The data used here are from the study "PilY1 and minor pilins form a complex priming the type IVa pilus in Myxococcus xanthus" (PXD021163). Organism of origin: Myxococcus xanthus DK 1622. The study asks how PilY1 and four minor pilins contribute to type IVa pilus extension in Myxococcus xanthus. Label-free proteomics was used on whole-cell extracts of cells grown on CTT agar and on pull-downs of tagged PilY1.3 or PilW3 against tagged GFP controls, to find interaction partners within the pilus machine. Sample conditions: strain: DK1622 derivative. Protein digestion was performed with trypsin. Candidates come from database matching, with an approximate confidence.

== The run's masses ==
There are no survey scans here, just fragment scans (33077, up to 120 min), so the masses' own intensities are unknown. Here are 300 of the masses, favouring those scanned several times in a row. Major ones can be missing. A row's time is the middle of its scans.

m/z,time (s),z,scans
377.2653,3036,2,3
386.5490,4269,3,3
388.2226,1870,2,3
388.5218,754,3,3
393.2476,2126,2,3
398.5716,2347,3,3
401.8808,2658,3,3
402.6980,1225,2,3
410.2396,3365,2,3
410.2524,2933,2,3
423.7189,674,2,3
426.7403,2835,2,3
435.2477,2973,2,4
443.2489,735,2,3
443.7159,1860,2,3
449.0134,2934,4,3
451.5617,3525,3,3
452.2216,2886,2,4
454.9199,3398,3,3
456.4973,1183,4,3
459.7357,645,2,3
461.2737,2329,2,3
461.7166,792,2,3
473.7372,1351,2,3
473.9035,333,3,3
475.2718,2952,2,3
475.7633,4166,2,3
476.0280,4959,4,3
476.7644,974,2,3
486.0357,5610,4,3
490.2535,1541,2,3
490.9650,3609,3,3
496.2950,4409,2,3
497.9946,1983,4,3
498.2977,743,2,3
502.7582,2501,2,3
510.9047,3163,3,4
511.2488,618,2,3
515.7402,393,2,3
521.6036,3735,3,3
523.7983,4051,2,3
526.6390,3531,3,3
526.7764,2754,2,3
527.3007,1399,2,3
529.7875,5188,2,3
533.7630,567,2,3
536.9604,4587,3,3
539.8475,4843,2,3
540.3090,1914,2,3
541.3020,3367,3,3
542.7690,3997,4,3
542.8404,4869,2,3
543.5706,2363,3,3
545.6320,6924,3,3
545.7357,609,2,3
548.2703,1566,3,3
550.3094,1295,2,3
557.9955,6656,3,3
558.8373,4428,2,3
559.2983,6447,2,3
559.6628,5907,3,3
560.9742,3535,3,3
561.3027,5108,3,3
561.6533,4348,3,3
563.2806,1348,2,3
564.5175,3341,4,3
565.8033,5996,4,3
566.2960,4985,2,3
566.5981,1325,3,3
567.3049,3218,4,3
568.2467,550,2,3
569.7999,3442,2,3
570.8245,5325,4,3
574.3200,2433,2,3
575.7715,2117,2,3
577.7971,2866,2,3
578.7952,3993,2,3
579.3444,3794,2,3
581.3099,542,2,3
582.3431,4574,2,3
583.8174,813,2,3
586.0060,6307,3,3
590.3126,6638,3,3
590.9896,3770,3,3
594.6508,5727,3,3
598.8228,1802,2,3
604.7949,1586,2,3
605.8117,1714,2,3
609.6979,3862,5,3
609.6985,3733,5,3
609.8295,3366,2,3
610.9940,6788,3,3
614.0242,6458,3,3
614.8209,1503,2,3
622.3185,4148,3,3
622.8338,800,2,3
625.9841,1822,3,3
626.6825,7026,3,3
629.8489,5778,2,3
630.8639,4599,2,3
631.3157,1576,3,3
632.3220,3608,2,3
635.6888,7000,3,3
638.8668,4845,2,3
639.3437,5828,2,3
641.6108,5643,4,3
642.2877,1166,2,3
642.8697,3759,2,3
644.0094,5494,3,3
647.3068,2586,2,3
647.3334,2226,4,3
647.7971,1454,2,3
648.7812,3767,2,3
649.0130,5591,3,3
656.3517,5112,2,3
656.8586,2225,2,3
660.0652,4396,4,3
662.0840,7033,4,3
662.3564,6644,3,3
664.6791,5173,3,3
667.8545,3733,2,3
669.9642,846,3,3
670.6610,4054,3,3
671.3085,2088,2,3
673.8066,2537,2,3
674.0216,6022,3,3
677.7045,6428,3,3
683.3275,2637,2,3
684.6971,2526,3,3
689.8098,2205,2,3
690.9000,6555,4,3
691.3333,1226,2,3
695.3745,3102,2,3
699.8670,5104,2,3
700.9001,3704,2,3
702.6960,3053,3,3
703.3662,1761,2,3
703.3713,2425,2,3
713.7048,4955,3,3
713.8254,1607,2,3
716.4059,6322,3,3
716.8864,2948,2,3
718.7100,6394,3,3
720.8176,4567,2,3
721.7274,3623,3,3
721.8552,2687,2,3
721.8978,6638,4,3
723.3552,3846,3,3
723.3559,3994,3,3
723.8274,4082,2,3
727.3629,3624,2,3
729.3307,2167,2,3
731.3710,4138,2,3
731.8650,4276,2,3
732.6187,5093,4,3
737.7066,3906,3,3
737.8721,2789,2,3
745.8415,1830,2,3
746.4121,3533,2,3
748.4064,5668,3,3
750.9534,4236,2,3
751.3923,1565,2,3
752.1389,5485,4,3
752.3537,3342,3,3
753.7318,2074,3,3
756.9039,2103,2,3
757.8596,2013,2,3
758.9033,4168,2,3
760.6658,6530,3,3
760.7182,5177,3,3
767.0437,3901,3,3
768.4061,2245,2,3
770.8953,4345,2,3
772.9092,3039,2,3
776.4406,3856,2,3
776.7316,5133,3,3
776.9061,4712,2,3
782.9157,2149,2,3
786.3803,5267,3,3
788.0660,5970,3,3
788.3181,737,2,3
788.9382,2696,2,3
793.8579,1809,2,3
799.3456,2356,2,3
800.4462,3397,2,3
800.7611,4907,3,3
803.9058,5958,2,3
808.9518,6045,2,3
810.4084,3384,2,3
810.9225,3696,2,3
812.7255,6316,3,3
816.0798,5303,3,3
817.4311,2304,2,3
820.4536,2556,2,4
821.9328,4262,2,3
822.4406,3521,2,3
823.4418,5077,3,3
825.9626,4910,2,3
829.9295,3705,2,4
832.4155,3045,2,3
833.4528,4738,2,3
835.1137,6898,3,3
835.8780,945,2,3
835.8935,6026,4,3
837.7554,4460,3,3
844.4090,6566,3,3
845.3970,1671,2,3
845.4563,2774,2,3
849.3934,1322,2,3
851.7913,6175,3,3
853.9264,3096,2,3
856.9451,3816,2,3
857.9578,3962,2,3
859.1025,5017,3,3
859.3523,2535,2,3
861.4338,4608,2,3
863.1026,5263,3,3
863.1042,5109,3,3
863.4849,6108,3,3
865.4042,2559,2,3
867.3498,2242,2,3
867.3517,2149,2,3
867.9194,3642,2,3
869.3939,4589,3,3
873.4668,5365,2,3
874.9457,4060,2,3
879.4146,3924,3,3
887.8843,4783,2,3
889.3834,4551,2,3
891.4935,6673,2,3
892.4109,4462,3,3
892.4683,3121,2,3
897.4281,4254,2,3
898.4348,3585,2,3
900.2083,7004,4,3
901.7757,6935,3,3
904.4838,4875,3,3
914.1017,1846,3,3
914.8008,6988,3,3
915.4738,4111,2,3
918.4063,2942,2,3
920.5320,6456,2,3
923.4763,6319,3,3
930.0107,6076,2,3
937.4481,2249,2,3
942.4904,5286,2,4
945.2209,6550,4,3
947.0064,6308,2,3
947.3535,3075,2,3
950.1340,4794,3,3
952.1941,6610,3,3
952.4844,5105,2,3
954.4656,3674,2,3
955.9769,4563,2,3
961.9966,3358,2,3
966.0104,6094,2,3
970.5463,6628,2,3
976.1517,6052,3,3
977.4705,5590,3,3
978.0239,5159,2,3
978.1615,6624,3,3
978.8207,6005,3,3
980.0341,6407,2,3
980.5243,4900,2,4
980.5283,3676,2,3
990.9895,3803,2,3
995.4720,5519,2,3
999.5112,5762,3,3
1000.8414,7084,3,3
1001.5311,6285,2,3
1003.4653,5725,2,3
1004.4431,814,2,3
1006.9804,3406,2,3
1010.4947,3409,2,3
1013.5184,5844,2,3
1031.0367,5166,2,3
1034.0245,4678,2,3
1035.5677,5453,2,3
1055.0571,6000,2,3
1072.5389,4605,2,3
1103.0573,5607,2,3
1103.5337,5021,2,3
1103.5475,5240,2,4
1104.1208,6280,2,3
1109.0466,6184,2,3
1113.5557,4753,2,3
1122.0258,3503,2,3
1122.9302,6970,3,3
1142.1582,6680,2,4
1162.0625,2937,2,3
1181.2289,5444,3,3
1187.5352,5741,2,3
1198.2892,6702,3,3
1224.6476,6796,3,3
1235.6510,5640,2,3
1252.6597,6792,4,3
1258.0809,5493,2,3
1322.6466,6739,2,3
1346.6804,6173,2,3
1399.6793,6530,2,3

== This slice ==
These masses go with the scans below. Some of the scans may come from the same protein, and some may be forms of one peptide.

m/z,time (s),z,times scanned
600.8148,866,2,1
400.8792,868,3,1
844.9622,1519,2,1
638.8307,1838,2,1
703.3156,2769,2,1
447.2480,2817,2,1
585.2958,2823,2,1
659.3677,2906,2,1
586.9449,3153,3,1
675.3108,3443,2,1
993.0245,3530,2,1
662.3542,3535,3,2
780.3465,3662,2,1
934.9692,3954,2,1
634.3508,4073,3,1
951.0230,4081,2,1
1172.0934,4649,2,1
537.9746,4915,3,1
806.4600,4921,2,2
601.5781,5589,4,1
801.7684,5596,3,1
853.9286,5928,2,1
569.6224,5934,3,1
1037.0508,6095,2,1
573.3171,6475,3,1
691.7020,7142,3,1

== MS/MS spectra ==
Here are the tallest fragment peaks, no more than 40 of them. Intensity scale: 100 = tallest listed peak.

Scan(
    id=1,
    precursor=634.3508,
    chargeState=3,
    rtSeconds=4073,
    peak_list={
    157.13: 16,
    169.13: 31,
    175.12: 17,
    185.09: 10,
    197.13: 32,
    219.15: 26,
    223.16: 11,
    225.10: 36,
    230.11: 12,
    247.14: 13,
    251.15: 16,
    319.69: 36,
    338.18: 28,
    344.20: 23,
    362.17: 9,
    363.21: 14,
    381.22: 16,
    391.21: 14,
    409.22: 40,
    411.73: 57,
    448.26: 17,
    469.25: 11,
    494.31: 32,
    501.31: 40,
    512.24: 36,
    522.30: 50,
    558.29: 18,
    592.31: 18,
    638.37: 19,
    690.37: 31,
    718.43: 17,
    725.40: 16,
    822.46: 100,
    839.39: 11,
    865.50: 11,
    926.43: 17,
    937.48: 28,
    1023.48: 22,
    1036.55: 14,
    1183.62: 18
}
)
Top candidate: ALSHLPVFVDPSHGIGVR
Confidence: 99%
What each peak is: a2 (157.13); int. PV-CO (169.13); y1 (175.12); int. PS (185.09); int. PV (197.13); int. HL-CO (223.16); int. SH (225.10); int. HL (251.15); y6(2+) (319.69); int. LSH (338.18); int. FVD (362.17); y7(2+) (363.21); a4 (381.22); b4-H2O (391.21); b4 (409.22); y8(2+) (411.73); y9(2+) (469.25); a5 (494.31); y5 (501.31); b5 (522.30); int. PVFVD (558.29); y11(2+) (592.31); y6 (638.37); y13(2+) (690.37); b7 (718.43); y7 (725.40); y8 (822.46); b8 (865.50); y9 (937.48); y10 (1036.55); y11 (1183.62)
Probably co-isolated: VFPSFDEPGFK/2 at m/z 635.31, with b2 (247.14); b3 (344.20); y4 (448.26); y7 (839.39); y8 (926.43); y9 (1023.48)

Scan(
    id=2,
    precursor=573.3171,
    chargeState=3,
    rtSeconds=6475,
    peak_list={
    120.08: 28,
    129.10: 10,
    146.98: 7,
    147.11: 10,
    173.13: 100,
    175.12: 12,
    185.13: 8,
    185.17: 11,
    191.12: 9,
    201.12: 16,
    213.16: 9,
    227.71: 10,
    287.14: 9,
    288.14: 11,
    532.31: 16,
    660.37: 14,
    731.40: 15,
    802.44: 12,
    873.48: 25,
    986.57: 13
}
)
Top candidate: SIMGVLMLAAAQGTQVK
Confidence: 99%
What each peak is: y1-H2O (129.10); y1 (147.11); a2 (173.13); int. LA (185.13); int. VL-CO (185.17); b2 (201.12); int. VL (213.16); int. QGT (287.14); int. MGV (288.14); y5 (532.31); y6 (660.37); y7 (731.40); y8 (802.44); y9 (873.48); y10 (986.57)

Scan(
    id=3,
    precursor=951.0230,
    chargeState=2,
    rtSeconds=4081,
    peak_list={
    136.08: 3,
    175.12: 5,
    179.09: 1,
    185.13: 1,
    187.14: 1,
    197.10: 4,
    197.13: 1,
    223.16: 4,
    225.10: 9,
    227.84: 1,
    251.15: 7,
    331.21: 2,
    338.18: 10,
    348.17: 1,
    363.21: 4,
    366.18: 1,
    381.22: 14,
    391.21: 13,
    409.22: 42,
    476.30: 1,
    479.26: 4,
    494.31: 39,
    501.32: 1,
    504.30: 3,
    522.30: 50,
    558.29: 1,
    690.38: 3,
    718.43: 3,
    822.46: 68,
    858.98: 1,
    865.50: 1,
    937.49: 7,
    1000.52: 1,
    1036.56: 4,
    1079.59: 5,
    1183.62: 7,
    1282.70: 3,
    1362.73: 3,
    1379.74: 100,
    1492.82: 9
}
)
The same neutral mass as scan 1, in a different charge state and at about the same time. Shared peaks include scan 1's b8, y1, y5, y8, y9, y10, y11 and y13(2+).
Top candidate: ALSHLPVFVDPSHGIGVR
Confidence: 99%
What each peak is: y1 (175.12); b2 (185.13); int. SH-CO (197.10); int. PV (197.13); int. HL-CO (223.16); int. SH (225.10); int. HL (251.15); y3 (331.21); int. LSH (338.18); a4 (381.22); b4-H2O (391.21); b4 (409.22); a5 (494.31); y5 (501.32); b5-H2O (504.30); b5 (522.30); int. PVFVD (558.29); y13(2+) (690.38); b7 (718.43); y8 (822.46); b8 (865.50); y9 (937.49); y10 (1036.56); b10 (1079.59); y11 (1183.62); y12 (1282.70); y13-NH3 (1362.73); y13 (1379.74); y14 (1492.82)

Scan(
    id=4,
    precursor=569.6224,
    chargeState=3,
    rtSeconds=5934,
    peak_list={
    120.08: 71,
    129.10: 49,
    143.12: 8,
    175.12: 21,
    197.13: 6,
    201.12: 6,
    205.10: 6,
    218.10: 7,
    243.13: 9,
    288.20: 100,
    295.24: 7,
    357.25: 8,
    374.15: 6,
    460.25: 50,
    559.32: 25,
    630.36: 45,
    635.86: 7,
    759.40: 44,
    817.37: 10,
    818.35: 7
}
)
Top candidate: NMQNFSLLEAVGDLR
Confidence: 99%
What each peak is: imm F (120.08); y1 (175.12); int. SL (201.12); a2 (218.10); int. LE (243.13); y2 (288.20); b3 (374.15); y4 (460.25); y5 (559.32); y6 (630.36); y7 (759.40); b7-H2O (817.37); b7-NH3 (818.35)

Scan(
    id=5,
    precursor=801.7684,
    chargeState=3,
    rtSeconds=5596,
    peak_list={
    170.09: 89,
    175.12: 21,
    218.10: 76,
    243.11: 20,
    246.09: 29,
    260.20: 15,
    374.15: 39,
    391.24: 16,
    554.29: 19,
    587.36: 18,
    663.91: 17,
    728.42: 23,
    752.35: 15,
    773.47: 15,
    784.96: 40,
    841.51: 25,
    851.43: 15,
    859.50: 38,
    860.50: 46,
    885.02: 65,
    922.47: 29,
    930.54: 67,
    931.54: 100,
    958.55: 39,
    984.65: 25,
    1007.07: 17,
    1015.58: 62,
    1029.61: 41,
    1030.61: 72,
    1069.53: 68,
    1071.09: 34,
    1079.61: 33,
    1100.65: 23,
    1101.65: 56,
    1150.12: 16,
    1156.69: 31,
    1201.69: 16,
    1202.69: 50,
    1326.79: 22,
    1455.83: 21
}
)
Compared with scan 4, the neutral mass is about 696.44 Da heavier. Recurring here: scan 4's b3. Shifted by that mass: scan 4's y2 to 984.65 (y8 here), y4 to 1156.69 (y10 here), y6 to 1326.79 (y12 here), y7 to 1455.83 (y13 here).
Top candidate: NMQNFSLLEAVGDLRKPVMLK
Confidence: 99%
What each peak is: a2 (218.10); int. QN (243.11); b2 (246.09); y2 (260.20); b3 (374.15); y3 (391.24); y5 (587.36); y12(2+) (663.91); y13(2+) (728.42); y14(2+) (784.96); y15(2+) (841.51); y16(2+) (885.02); y17(2+) (958.55); y8 (984.65); y18-NH3(2+) (1007.07); y18(2+) (1015.58); y19-NH3(2+) (1071.09); y19(2+) (1079.61); y10 (1156.69); y12 (1326.79); y13 (1455.83)
Probably co-isolated: AGLGTTAVASAINSLVR/2 at m/z 800.95, with y1 (175.12); y8 (859.50); y9 (930.54); y10 (1029.61); y11 (1100.65); y12 (1201.69)

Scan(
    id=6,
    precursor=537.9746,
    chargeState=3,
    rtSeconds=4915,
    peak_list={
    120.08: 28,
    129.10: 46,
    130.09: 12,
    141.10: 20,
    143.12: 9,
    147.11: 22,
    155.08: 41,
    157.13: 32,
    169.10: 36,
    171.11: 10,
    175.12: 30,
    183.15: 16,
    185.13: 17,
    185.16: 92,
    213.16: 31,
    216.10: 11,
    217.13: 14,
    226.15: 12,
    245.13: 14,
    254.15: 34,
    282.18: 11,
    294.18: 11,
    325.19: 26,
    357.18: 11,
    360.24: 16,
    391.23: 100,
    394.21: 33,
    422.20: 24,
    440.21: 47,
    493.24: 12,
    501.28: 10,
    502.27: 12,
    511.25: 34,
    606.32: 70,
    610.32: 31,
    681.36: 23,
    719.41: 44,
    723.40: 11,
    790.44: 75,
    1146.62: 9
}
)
Top candidate: VLPGVADAVAISQPFK
Confidence: 99%
What each peak is: imm F (120.08); y1-H2O (129.10); y1-NH3 (130.09); int. VA-CO (143.12); y1 (147.11); int. PG (155.08); int. AI-CO (157.13); int. VA (171.11); int. AI (185.13); a2 (185.16); b2 (213.16); int. SQ (216.10); int. PF-CO (217.13); int. PF (245.13); int. PGV (254.15); y2 (294.18); int. PGVA (325.19); int. VADA (357.18); y3 (391.23); int. PGVAD (440.21); y4-H2O (501.28); y4-NH3 (502.27); int. PGVADA (511.25); y5 (606.32); y6 (719.41); b8 (723.40); y7 (790.44); y11 (1146.62)

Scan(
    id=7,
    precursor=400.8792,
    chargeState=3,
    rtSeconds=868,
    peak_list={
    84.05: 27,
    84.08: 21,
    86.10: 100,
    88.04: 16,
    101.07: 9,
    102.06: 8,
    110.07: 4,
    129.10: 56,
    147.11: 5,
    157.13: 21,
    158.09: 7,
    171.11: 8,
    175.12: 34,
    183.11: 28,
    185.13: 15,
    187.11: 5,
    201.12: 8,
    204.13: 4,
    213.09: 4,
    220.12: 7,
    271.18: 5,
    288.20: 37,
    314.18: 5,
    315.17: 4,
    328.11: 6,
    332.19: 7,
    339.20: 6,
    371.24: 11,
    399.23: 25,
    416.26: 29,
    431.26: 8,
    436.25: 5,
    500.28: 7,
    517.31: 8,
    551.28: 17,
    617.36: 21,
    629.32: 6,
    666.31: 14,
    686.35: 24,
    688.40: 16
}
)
Top candidate: EVKPDDTQLR
Confidence: 90%
What each peak is: imm E-H2O (84.05); imm K-NH3 (84.08); imm L/I (86.10); imm D (88.04); imm Q (101.07); a1 (102.06); y1-NH3 (158.09); y1 (175.12); a2 (201.12); int. PD (213.09); y2-NH3 (271.18); y2 (288.20); int. PDD (328.11); b3-H2O (339.20); y3-NH3 (399.23); y3 (416.26); b4-H2O (436.25); y4-NH3 (500.28); y4 (517.31); b5-H2O (551.28); b6-H2O (666.31)
Probably co-isolated: IASVVQGK/2 at m/z 401.24, with y1 (147.11); b2 (185.13); y2 (204.13); y3 (332.19); y4 (431.26); y6 (617.36); y7 (688.40)

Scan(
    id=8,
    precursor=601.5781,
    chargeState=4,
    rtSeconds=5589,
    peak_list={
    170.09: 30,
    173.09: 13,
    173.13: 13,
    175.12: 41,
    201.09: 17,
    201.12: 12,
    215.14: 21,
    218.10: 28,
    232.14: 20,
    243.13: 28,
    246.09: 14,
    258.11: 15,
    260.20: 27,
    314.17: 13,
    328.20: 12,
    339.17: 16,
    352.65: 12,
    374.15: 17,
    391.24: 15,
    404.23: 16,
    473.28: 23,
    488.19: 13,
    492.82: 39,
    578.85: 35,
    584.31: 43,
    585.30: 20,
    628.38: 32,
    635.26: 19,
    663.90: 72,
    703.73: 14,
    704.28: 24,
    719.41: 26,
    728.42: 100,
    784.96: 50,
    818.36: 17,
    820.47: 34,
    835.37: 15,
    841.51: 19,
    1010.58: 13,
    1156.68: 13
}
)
Same neutral mass as scan 5, at another charge and at about the same time. Shared peaks include that scan's b2, b3, y2, y3, y10, y12(2+), y13(2+) and y14(2+).
Top candidate: NMQNFSLLEAVGDLRKPVMLK
Confidence: 99%
What each peak is: int. EA-CO (173.09); int. SL-CO (173.13); int. EA (201.09); int. SL (201.12); int. LE-CO (215.14); a2 (218.10); int. LE (243.13); b2 (246.09); y2 (260.20); int. LEA (314.17); b3 (374.15); y3 (391.24); y4-NH3 (473.28); b4 (488.19); y8(2+) (492.82); y10(2+) (578.85); y11(2+) (628.38); b5 (635.26); y12(2+) (663.90); b6-H2O (704.28); y13-H2O(2+) (719.41); y13(2+) (728.42); y14(2+) (784.96); b7 (835.37); y10 (1156.68)

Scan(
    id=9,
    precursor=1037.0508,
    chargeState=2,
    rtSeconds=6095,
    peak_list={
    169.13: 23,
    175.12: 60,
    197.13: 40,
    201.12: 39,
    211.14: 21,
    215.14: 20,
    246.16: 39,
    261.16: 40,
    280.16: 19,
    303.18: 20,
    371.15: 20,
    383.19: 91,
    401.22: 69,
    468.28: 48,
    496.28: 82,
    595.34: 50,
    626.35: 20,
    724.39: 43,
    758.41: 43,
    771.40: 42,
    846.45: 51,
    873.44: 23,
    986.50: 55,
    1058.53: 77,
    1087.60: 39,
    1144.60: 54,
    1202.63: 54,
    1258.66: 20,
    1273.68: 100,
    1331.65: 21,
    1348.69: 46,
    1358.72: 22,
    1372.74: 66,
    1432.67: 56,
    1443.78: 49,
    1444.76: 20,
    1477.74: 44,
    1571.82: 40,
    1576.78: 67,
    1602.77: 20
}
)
Top candidate: DTATLQAVADTTDILQIGAR
Confidence: 90%
What each peak is: y1 (175.12); y2 (246.16); y3 (303.18); b4-H2O (371.15); y10 (1087.60); y11 (1202.63); y12 (1273.68); y13 (1372.74); y14 (1443.78); y15 (1571.82)

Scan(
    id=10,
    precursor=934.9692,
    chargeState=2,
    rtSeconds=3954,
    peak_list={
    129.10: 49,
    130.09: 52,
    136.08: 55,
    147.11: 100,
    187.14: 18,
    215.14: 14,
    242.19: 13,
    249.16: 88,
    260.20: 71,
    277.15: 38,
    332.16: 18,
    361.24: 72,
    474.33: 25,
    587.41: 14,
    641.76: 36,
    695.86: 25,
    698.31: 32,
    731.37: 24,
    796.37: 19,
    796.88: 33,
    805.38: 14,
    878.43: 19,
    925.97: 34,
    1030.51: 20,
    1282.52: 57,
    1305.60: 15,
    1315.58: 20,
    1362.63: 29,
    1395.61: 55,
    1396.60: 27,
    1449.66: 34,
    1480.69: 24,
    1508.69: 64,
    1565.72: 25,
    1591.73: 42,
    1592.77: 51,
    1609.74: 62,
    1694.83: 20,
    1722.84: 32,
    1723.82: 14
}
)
Top candidate: IYSDEEMREELLTIK
Confidence: 50%
Could also be: IYSDEEMREELITIK - 50%
Mass alone cannot separate the I and L versions.
What each peak is, assuming the first: y1-H2O (129.10); y1-NH3 (130.09); imm Y (136.08); y1 (147.11); int. LT-CO (187.14); int. LT (215.14); y2-H2O (242.19); a2 (249.16); y2 (260.20); b2 (277.15); y3 (361.24); y4 (474.33); y5 (587.41); b10(2+) (641.76); y11(2+) (695.86); b11(2+) (698.31); b13-H2O(2+) (796.37); b13(2+) (805.38); y14(2+) (878.43); parent-H2O(2+) (925.97); b10 (1282.52); b11 (1395.61); b12 (1508.69); b13-H2O (1591.73); b13 (1609.74)

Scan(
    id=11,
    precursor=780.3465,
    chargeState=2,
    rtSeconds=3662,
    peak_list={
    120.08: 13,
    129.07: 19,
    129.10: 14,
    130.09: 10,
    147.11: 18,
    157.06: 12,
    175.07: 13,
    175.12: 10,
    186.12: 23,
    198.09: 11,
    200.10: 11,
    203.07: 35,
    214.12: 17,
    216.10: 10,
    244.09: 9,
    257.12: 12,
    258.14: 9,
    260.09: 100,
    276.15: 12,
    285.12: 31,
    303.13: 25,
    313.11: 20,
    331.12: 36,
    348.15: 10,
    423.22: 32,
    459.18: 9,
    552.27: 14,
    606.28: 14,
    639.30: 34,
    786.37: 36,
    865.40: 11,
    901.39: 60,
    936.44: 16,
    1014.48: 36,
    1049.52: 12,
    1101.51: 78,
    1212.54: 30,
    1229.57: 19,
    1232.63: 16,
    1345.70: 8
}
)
Top candidate: SDGAQSLDFSEFEK
Confidence: 99%
What each peak is: imm F (120.08); int. GA (129.07); y1-H2O (129.10); y1-NH3 (130.09); y1 (147.11); a2 (175.07); int. QS-H2O (198.09); int. AQ (200.10); b2 (203.07); int. QS (216.10); int. DGA (244.09); int. GAQ (257.12); y2-H2O (258.14); b3 (260.09); y2 (276.15); a4 (303.13); b4-H2O (313.11); b4 (331.12); y3 (423.22); b5 (459.18); y4 (552.27); y10-H2O(2+) (606.28); y5 (639.30); y6 (786.37); y7 (901.39); y8 (1014.48); y9 (1101.51); y10-NH3 (1212.54); y10 (1229.57)

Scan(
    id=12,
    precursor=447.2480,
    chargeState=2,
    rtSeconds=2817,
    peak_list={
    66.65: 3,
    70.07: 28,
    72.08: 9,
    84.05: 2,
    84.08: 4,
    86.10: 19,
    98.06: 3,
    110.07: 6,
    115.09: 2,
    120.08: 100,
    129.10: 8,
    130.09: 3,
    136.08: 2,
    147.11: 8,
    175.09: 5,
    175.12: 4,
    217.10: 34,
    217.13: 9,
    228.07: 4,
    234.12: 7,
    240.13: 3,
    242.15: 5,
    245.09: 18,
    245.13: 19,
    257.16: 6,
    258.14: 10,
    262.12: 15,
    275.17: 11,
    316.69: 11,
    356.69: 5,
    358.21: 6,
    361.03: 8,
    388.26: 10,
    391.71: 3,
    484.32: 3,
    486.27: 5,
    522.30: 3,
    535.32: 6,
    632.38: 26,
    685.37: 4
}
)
Top candidate: FNPFIQK
Confidence: 99%
What each peak is: imm P (70.07); imm Q-NH3 (84.05); imm K-NH3 (84.08); imm L/I (86.10); imm F (120.08); y1-H2O (129.10); y1-NH3 (130.09); y1 (147.11); int. PF-CO (217.13); a2 (234.12); int. IQ (242.15); b2-NH3 (245.09); int. PF (245.13); y2-H2O (257.16); y2-NH3 (258.14); b2 (262.12); y2 (275.17); y5(2+) (316.69); int. PFI (358.21); y3 (388.26); int. PFIQ (486.27); y4 (535.32); y5 (632.38)

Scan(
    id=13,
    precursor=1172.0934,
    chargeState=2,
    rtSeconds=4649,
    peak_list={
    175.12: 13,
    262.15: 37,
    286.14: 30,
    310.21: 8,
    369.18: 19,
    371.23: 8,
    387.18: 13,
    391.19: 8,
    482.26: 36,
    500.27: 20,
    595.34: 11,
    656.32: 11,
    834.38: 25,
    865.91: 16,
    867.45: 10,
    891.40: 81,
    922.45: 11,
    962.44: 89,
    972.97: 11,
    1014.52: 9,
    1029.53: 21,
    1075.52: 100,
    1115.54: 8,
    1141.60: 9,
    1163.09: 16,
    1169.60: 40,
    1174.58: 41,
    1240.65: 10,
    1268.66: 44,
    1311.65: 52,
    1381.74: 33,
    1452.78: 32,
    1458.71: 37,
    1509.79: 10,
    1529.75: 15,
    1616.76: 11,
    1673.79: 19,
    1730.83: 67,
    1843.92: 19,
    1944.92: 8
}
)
Top candidate: IGDLTIGGSAFHVIAGPC(cam)SVESR
Confidence: 99%
What each peak is: y1 (175.12); y2 (262.15); b3 (286.14); int. GDLT (387.18); y3 (391.19); b5-H2O (482.26); b5 (500.27); b6-H2O (595.34); y12(2+) (656.32); y7 (834.38); y17(2+) (865.91); b10-H2O (867.45); y8 (891.40); y18(2+) (922.45); y9 (962.44); y19(2+) (972.97); b11-H2O (1014.52); y20(2+) (1029.53); y10 (1075.52); y22(2+) (1115.54); a12 (1141.60); parent-H2O(2+) (1163.09); b12 (1169.60); y11 (1174.58); b13 (1268.66); y12 (1311.65); b14 (1381.74); b15 (1452.78); y13 (1458.71); b16 (1509.79); y14 (1529.75); y15 (1616.76); y16 (1673.79); y17 (1730.83); y18 (1843.92); y19 (1944.92)

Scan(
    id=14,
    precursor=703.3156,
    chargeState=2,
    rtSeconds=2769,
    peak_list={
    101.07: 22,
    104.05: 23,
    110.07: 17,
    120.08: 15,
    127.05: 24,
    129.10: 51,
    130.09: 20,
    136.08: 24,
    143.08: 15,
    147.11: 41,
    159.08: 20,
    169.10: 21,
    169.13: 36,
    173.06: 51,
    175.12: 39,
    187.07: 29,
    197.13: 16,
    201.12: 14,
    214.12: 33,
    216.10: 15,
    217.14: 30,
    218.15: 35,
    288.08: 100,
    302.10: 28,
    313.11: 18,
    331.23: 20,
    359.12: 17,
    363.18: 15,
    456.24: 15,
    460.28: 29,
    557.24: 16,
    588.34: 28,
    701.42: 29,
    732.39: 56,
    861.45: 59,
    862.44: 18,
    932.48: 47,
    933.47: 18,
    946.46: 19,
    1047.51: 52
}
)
Top candidate: GDDADAC(cam)LQELAK
Confidence: 99%
What each peak is: imm Q (101.07); y1-H2O (129.10); y1-NH3 (130.09); y1 (147.11); int. DA-CO (159.08); b2 (173.06); int. DA (187.07); y2-NH3 (201.12); y2 (218.15); b3 (288.08); int. DDA (302.10); y3 (331.23); b4 (359.12); y4 (460.28); y5 (588.34); y6 (701.42); y7 (861.45); y8 (932.48); y9 (1047.51)

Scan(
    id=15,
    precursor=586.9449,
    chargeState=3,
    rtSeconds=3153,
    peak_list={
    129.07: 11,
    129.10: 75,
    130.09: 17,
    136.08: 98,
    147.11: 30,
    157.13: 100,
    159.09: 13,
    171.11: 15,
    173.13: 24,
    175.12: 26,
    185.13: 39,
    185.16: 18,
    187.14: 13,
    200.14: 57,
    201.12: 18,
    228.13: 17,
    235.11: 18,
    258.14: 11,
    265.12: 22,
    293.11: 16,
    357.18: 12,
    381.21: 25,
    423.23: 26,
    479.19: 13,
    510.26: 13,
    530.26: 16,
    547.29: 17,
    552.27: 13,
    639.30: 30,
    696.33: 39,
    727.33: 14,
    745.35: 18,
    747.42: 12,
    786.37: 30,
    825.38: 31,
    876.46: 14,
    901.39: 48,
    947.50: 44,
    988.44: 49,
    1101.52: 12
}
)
Compared with scan 11, the neutral mass is about 199.13 Da heavier. Shared peaks include scan 11's y1, y3, y4, y5, y6, y7 and y9. Moved by the same mass: scan 11's b4 to 530.26 (b6 here).
Top candidate: AKSDGAQSLDFSEFEK
Confidence: 99%
What each peak is: y1-H2O (129.10); y1-NH3 (130.09); y1 (147.11); b2 (200.14); y2-H2O (258.14); y3 (423.23); b6 (530.26); y4 (552.27); y5 (639.30); b8-H2O (727.33); b8 (745.35); y6 (786.37); y7 (901.39); y9 (1101.52)

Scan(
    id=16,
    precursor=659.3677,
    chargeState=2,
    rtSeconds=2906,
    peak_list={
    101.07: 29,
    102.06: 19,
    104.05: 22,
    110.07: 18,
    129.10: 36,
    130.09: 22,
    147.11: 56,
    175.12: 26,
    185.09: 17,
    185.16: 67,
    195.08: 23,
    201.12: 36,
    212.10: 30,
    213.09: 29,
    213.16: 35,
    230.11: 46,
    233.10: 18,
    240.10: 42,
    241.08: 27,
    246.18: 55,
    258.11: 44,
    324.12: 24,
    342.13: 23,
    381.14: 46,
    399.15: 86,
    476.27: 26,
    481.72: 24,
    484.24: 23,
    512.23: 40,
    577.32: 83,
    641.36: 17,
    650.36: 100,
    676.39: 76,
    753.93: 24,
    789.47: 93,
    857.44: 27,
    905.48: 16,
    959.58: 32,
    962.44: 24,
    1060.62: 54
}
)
Top candidate: QETGLLVTTEVK
Confidence: 99%
What each peak is: a1 (101.07); imm E (102.06); y1-H2O (129.10); y1-NH3 (130.09); y1 (147.11); int. LV-CO (185.16); int. VT (201.12); int. LV (213.16); a2 (230.11); b2-H2O (240.10); b2-NH3 (241.08); y2 (246.18); b2 (258.11); b3-NH3 (342.13); b4-NH3 (399.15); y4 (476.27); b5-NH3 (512.23); y5 (577.32); parent-H2O(2+) (650.36); y6 (676.39); y7 (789.47); y9 (959.58); y10 (1060.62)

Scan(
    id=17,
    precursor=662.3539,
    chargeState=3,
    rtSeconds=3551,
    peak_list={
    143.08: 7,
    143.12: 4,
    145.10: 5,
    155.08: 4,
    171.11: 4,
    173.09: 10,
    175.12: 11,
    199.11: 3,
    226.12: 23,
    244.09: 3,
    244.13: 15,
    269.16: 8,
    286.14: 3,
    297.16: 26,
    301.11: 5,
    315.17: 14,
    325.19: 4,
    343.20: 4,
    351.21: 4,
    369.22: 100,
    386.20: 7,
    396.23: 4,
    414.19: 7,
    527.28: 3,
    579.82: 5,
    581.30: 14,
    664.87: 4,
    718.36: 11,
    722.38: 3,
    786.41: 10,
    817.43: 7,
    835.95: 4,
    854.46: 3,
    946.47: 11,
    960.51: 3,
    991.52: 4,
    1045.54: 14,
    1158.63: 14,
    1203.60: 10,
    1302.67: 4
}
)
Top candidate: AATAVGADGIIVEVHPDPPR
Confidence: 99%
What each peak is: b2 (143.08); int. AV-CO (143.12); int. AT-CO (145.10); int. AT-H2O (155.08); int. AV (171.11); int. AT (173.09); y1 (175.12); b3-H2O (226.12); int. GAD (244.09); b3 (244.13); int. DGI (286.14); b4-H2O (297.16); int. GADG (301.11); b4 (315.17); int. ATAV (343.20); y3-H2O (351.21); y3 (369.22); b5-H2O (396.23); y10(2+) (579.82); y5 (581.30); y12(2+) (664.87); y6 (718.36); y13(2+) (722.38); y15(2+) (786.41); y7 (817.43); y16(2+) (835.95); y8 (946.47); y9 (1045.54); y10 (1158.63)

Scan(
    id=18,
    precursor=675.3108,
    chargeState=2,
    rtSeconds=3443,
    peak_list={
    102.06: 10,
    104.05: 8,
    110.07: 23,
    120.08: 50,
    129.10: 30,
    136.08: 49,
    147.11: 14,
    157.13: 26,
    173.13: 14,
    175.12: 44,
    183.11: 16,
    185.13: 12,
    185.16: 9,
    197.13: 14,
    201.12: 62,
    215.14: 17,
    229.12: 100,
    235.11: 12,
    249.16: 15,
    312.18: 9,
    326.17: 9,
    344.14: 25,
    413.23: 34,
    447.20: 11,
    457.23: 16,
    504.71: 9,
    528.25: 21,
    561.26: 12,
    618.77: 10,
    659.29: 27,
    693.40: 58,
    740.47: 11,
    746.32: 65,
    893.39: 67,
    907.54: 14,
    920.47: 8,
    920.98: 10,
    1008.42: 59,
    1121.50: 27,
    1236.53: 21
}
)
Top candidate: IDLDFSMDTHR
Confidence: 99%
What each peak is: imm M (104.05); imm H (110.07); imm F (120.08); y1 (175.12); a2 (201.12); b2 (229.12); int. FS (235.11); y2 (312.18); int. DLD (344.14); y3 (413.23); y7(2+) (447.20); b4 (457.23); y8(2+) (504.71); y4 (528.25); y9(2+) (561.26); y10(2+) (618.77); y5 (659.29); y6 (746.32); y7 (893.39); y8 (1008.42); y9 (1121.50); y10 (1236.53)

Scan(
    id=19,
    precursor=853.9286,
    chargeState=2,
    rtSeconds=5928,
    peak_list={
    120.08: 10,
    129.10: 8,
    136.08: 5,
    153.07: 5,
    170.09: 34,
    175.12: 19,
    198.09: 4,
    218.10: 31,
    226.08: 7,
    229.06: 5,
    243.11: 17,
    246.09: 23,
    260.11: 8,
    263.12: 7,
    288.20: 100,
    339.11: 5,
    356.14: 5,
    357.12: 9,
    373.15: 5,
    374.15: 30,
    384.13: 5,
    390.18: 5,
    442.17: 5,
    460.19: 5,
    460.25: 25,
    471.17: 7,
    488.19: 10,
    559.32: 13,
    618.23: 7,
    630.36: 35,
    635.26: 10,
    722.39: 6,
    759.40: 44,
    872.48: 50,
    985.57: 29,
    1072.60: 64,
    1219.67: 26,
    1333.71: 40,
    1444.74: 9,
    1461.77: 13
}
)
The same neutral mass as scan 4, in a different charge state and at about the same time. Shared peaks include that scan's b3, y1, y2, y4, y5, y6 and y7.
Top candidate: NMQNFSLLEAVGDLR
Confidence: 99%
What each peak is: imm F (120.08); y1 (175.12); a2 (218.10); b2-NH3 (229.06); int. QN (243.11); b2 (246.09); int. MQ (260.11); y2 (288.20); b3-H2O (356.14); b3-NH3 (357.12); b3 (374.15); int. QNF (390.18); y4 (460.25); b4-NH3 (471.17); b4 (488.19); y5 (559.32); b5-NH3 (618.23); y6 (630.36); b5 (635.26); y13-H2O(2+) (722.39); y7 (759.40); y8 (872.48); y9 (985.57); y10 (1072.60); y11 (1219.67); y12 (1333.71); y13-NH3 (1444.74); y13 (1461.77)

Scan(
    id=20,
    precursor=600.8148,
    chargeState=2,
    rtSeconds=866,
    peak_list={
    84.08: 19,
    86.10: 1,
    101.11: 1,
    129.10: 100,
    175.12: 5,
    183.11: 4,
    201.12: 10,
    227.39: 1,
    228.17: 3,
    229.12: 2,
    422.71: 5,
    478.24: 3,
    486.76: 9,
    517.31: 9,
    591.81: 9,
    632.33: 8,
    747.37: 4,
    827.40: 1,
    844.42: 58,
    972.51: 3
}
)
Top candidate: EVKPDDTQLR
Confidence: 99%
What each peak is: imm K-NH3 (84.08); imm L/I (86.10); imm K (101.11); y1 (175.12); a2 (201.12); int. VK (228.17); b2 (229.12); y7(2+) (422.71); y8-NH3(2+) (478.24); y8(2+) (486.76); y4 (517.31); parent-H2O(2+) (591.81); y5 (632.33); y6 (747.37); y7-NH3 (827.40); y7 (844.42); y8 (972.51)

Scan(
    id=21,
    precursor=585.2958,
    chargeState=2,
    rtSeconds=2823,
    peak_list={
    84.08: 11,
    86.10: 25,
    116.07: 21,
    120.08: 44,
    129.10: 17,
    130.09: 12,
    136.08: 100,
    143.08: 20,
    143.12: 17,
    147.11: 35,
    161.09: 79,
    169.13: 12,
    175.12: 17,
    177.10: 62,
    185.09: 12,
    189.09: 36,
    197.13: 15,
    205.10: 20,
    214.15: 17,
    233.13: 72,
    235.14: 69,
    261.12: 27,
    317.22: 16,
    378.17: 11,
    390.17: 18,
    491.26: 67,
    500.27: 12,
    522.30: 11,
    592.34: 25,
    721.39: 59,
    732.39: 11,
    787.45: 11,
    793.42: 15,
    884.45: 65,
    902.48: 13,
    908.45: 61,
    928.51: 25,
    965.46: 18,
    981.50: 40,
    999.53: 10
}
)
Top candidate: TSPYEFQGLK
Confidence: 99%
What each peak is: imm K-NH3 (84.08); imm L/I (86.10); imm F (120.08); y1-H2O (129.10); y1-NH3 (130.09); imm Y (136.08); y1 (147.11); a2 (161.09); int. SP (185.09); b2 (189.09); int. PY-CO (233.13); int. PY (261.12); y3 (317.22); int. PYE (390.17); y8(2+) (491.26); y5 (592.34); y6 (721.39); y7 (884.45); y8 (981.50)

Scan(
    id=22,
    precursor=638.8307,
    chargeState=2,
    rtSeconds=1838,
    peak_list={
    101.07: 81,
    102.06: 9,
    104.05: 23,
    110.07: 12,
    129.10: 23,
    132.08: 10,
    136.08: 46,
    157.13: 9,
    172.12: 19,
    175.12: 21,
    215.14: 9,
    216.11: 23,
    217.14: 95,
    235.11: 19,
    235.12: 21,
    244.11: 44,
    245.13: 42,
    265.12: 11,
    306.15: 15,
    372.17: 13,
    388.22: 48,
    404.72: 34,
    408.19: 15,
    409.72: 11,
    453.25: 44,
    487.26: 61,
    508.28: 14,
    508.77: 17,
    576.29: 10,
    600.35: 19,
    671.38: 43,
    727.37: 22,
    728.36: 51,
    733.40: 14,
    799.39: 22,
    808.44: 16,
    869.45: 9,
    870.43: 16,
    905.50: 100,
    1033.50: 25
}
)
Top candidate: GWQPHAIPGGTR
Confidence: 99%
What each peak is: imm Q (101.07); imm H (110.07); y1 (175.12); a2 (216.11); int. PH (235.12); b2 (244.11); b3 (372.17); y8(2+) (404.72); y9(2+) (453.25); y5 (487.26); y10-H2O(2+) (508.28); y10-NH3(2+) (508.77); y6 (600.35); y7 (671.38); y8 (808.44); b8-H2O (869.45); b8-NH3 (870.43); y9 (905.50)

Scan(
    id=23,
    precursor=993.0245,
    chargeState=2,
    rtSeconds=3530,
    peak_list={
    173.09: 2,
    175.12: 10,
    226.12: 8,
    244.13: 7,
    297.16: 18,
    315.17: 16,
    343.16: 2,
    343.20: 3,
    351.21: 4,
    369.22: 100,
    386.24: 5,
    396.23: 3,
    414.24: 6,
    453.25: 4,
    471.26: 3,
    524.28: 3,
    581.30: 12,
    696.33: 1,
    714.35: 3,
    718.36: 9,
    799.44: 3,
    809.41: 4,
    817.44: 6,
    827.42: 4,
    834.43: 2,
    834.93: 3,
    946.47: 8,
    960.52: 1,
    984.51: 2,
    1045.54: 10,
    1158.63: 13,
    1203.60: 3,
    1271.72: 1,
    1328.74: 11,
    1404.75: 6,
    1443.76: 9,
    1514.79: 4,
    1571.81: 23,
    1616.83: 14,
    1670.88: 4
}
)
Same neutral mass as scan 17, at another charge and at about the same time. Recurring here: that scan's y1, y3, y5, y6, y7, y8, y9 and y10.
Top candidate: AATAVGADGIIVEVHPDPPR
Confidence: 99%
What each peak is: int. AT (173.09); y1 (175.12); b3-H2O (226.12); b3 (244.13); b4-H2O (297.16); b4 (315.17); int. VGAD (343.16); int. ATAV (343.20); y3-H2O (351.21); y3 (369.22); a5 (386.24); b5-H2O (396.23); b5 (414.24); b6-H2O (453.25); b6 (471.26); b7-H2O (524.28); y5 (581.30); b9-H2O (696.33); b9 (714.35); y6 (718.36); a10 (799.44); b10-H2O (809.41); y7 (817.44); b10 (827.42); y8 (946.47); parent-NH3(2+) (984.51); y9 (1045.54); y10 (1158.63); y11 (1271.72); y12 (1328.74); b15 (1404.75); y13 (1443.76); y14 (1514.79); y15 (1571.81); b17 (1616.83); y16 (1670.88)

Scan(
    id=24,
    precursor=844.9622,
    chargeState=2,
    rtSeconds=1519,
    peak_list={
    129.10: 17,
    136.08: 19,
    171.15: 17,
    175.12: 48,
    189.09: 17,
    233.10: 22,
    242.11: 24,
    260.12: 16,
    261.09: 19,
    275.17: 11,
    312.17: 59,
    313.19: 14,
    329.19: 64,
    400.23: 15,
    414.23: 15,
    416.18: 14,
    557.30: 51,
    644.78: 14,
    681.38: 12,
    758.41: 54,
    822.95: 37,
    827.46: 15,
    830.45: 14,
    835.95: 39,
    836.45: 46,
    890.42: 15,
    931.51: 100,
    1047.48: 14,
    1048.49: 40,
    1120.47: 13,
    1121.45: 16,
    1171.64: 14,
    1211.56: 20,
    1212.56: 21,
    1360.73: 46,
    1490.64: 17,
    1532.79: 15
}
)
Top candidate: STALQTRPPSHLAPGR
Confidence: 90%
What each peak is: y1 (175.12); b2 (189.09); b3-H2O (242.11); b3 (260.12); y3-NH3 (312.17); int. ALQ (313.19); y3 (329.19); y4 (400.23); int. TALQ (414.23); parent-H2O(2+) (835.95); parent-NH3(2+) (836.45); y9 (931.51); b13 (1360.73)

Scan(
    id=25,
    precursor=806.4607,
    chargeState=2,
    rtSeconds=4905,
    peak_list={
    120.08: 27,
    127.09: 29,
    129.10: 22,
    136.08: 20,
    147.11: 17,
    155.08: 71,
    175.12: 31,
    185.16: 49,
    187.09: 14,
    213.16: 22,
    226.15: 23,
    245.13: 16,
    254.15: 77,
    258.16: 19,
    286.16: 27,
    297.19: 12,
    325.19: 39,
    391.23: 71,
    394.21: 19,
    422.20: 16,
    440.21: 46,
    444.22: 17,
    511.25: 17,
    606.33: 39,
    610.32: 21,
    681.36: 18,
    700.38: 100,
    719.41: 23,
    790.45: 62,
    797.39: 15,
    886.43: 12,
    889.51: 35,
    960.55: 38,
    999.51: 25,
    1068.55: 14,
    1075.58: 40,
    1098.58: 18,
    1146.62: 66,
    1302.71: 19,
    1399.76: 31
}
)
Same neutral mass as scan 6, at another charge and at about the same time. The peaks in common include that scan's b2, y1, y3, y5, y6, y7 and y11.
Top candidate: VLPGVADAVAISQPFK
Confidence: 99%
What each peak is: imm F (120.08); int. PG-CO (127.09); y1-H2O (129.10); y1 (147.11); int. PG (155.08); a2 (185.16); b2 (213.16); int. PF (245.13); int. PGV (254.15); int. PGVA (325.19); y3 (391.23); int. PGVAD (440.21); int. PGVADA (511.25); y5 (606.33); y14(2+) (700.38); y6 (719.41); y7 (790.45); y8 (889.51); y9 (960.55); y10 (1075.58); y11 (1146.62); y13 (1302.71); y14 (1399.76)

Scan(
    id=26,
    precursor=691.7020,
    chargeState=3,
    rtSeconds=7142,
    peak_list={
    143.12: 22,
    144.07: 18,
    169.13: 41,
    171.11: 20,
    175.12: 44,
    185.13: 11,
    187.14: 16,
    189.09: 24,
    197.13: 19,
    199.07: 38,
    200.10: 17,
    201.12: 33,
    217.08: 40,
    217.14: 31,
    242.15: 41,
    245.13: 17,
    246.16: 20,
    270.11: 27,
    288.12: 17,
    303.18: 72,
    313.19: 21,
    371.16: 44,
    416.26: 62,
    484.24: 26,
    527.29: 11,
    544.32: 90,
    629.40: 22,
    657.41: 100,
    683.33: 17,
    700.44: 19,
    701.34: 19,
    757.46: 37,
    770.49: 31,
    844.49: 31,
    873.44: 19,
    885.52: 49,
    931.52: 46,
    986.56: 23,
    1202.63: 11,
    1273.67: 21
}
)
Same neutral mass as scan 9, in a different charge state, but 17 min later. Shared peaks include scan 9's y1, y2, y3, y11 and y12.
Top candidate: DTATLQAVADTTDILQIGAR
Confidence: 99%
What each peak is: int. AV-CO (143.12); int. AV (171.11); y1 (175.12); a2 (189.09); b2-H2O (199.07); int. QA (200.10); b2 (217.08); int. LQ (242.15); y2 (246.16); b3-H2O (270.11); b3 (288.12); y3 (303.18); int. LQA (313.19); b4-H2O (371.16); y4 (416.26); b5-H2O (484.24); y5-NH3 (527.29); y5 (544.32); y6 (657.41); b7-H2O (683.33); b7 (701.34); y7 (770.49); y8 (885.52); y9 (986.56); y11 (1202.63); y12 (1273.67)

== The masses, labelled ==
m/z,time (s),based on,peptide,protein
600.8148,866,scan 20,EVKPDDTQLR,aroF
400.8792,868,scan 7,EVKPDDTQLR,aroF
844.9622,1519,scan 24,STALQTRPPSHLAPGR,Uncharacterized protein (Q1CWX8)
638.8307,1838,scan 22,GWQPHAIPGGTR,aroF
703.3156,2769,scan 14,GDDADAC(cam)LQELAK,ptsH
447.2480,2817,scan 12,FNPFIQK,Uncharacterized protein (Q1CWX8)
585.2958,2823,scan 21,TSPYEFQGLK,aroF
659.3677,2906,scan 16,QETGLLVTTEVK,aroF
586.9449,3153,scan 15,AKSDGAQSLDFSEFEK,aroF
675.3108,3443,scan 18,IDLDFSMDTHR,Uncharacterized protein (Q1CWX8)
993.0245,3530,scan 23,AATAVGADGIIVEVHPDPPR,aroF
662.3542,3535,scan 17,AATAVGADGIIVEVHPDPPR,aroF
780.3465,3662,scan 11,SDGAQSLDFSEFEK,aroF
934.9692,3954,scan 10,IYSDEEMREELLTIK (I or L uncertain),Uncharacterized protein (Q1CWX8)
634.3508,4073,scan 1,ALSHLPVFVDPSHGIGVR,aroF
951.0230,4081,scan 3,ALSHLPVFVDPSHGIGVR,aroF
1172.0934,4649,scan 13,IGDLTIGGSAFHVIAGPC(cam)SVESR,aroF
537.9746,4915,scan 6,VLPGVADAVAISQPFK,aroF
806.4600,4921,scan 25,VLPGVADAVAISQPFK,aroF
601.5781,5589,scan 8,NMQNFSLLEAVGDLRKPVMLK,aroF
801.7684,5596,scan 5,NMQNFSLLEAVGDLRKPVMLK,aroF
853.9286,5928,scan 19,NMQNFSLLEAVGDLR,aroF
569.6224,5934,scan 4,NMQNFSLLEAVGDLR,aroF
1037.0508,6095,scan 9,DTATLQAVADTTDILQIGAR,aroF
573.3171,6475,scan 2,SIMGVLMLAAAQGTQVK,ptsH
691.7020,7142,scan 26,DTATLQAVADTTDILQIGAR,aroF

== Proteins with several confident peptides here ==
- Scans 1, 3, 4, 5, 6, 7, 8, 9, 11, 13, 15, 16, 17, 19, 20, 21, 22, 23, 25 and 26: 13 peptides of Phospho-2-dehydro-3-deoxyheptonate aldolase (aroF, Q1CZH7). These scans cover residues 25-36, 55-70, 75-107, 134-143, 155-207, 260-277 and 286-321 of its 341 residues.
- Scans 2 and 14: 2 peptides of Phosphocarrier protein HPR (ptsH, Q1CY70). These scans cover residues 53-69 and 74-86 of its 96 residues.
- Scans 10, 12, 18 and 24: 4 peptides of Uncharacterized protein (MXAN_6981, Q1CWX8). These scans cover residues 6-21, 67-81 and 170-187 of its 209 residues.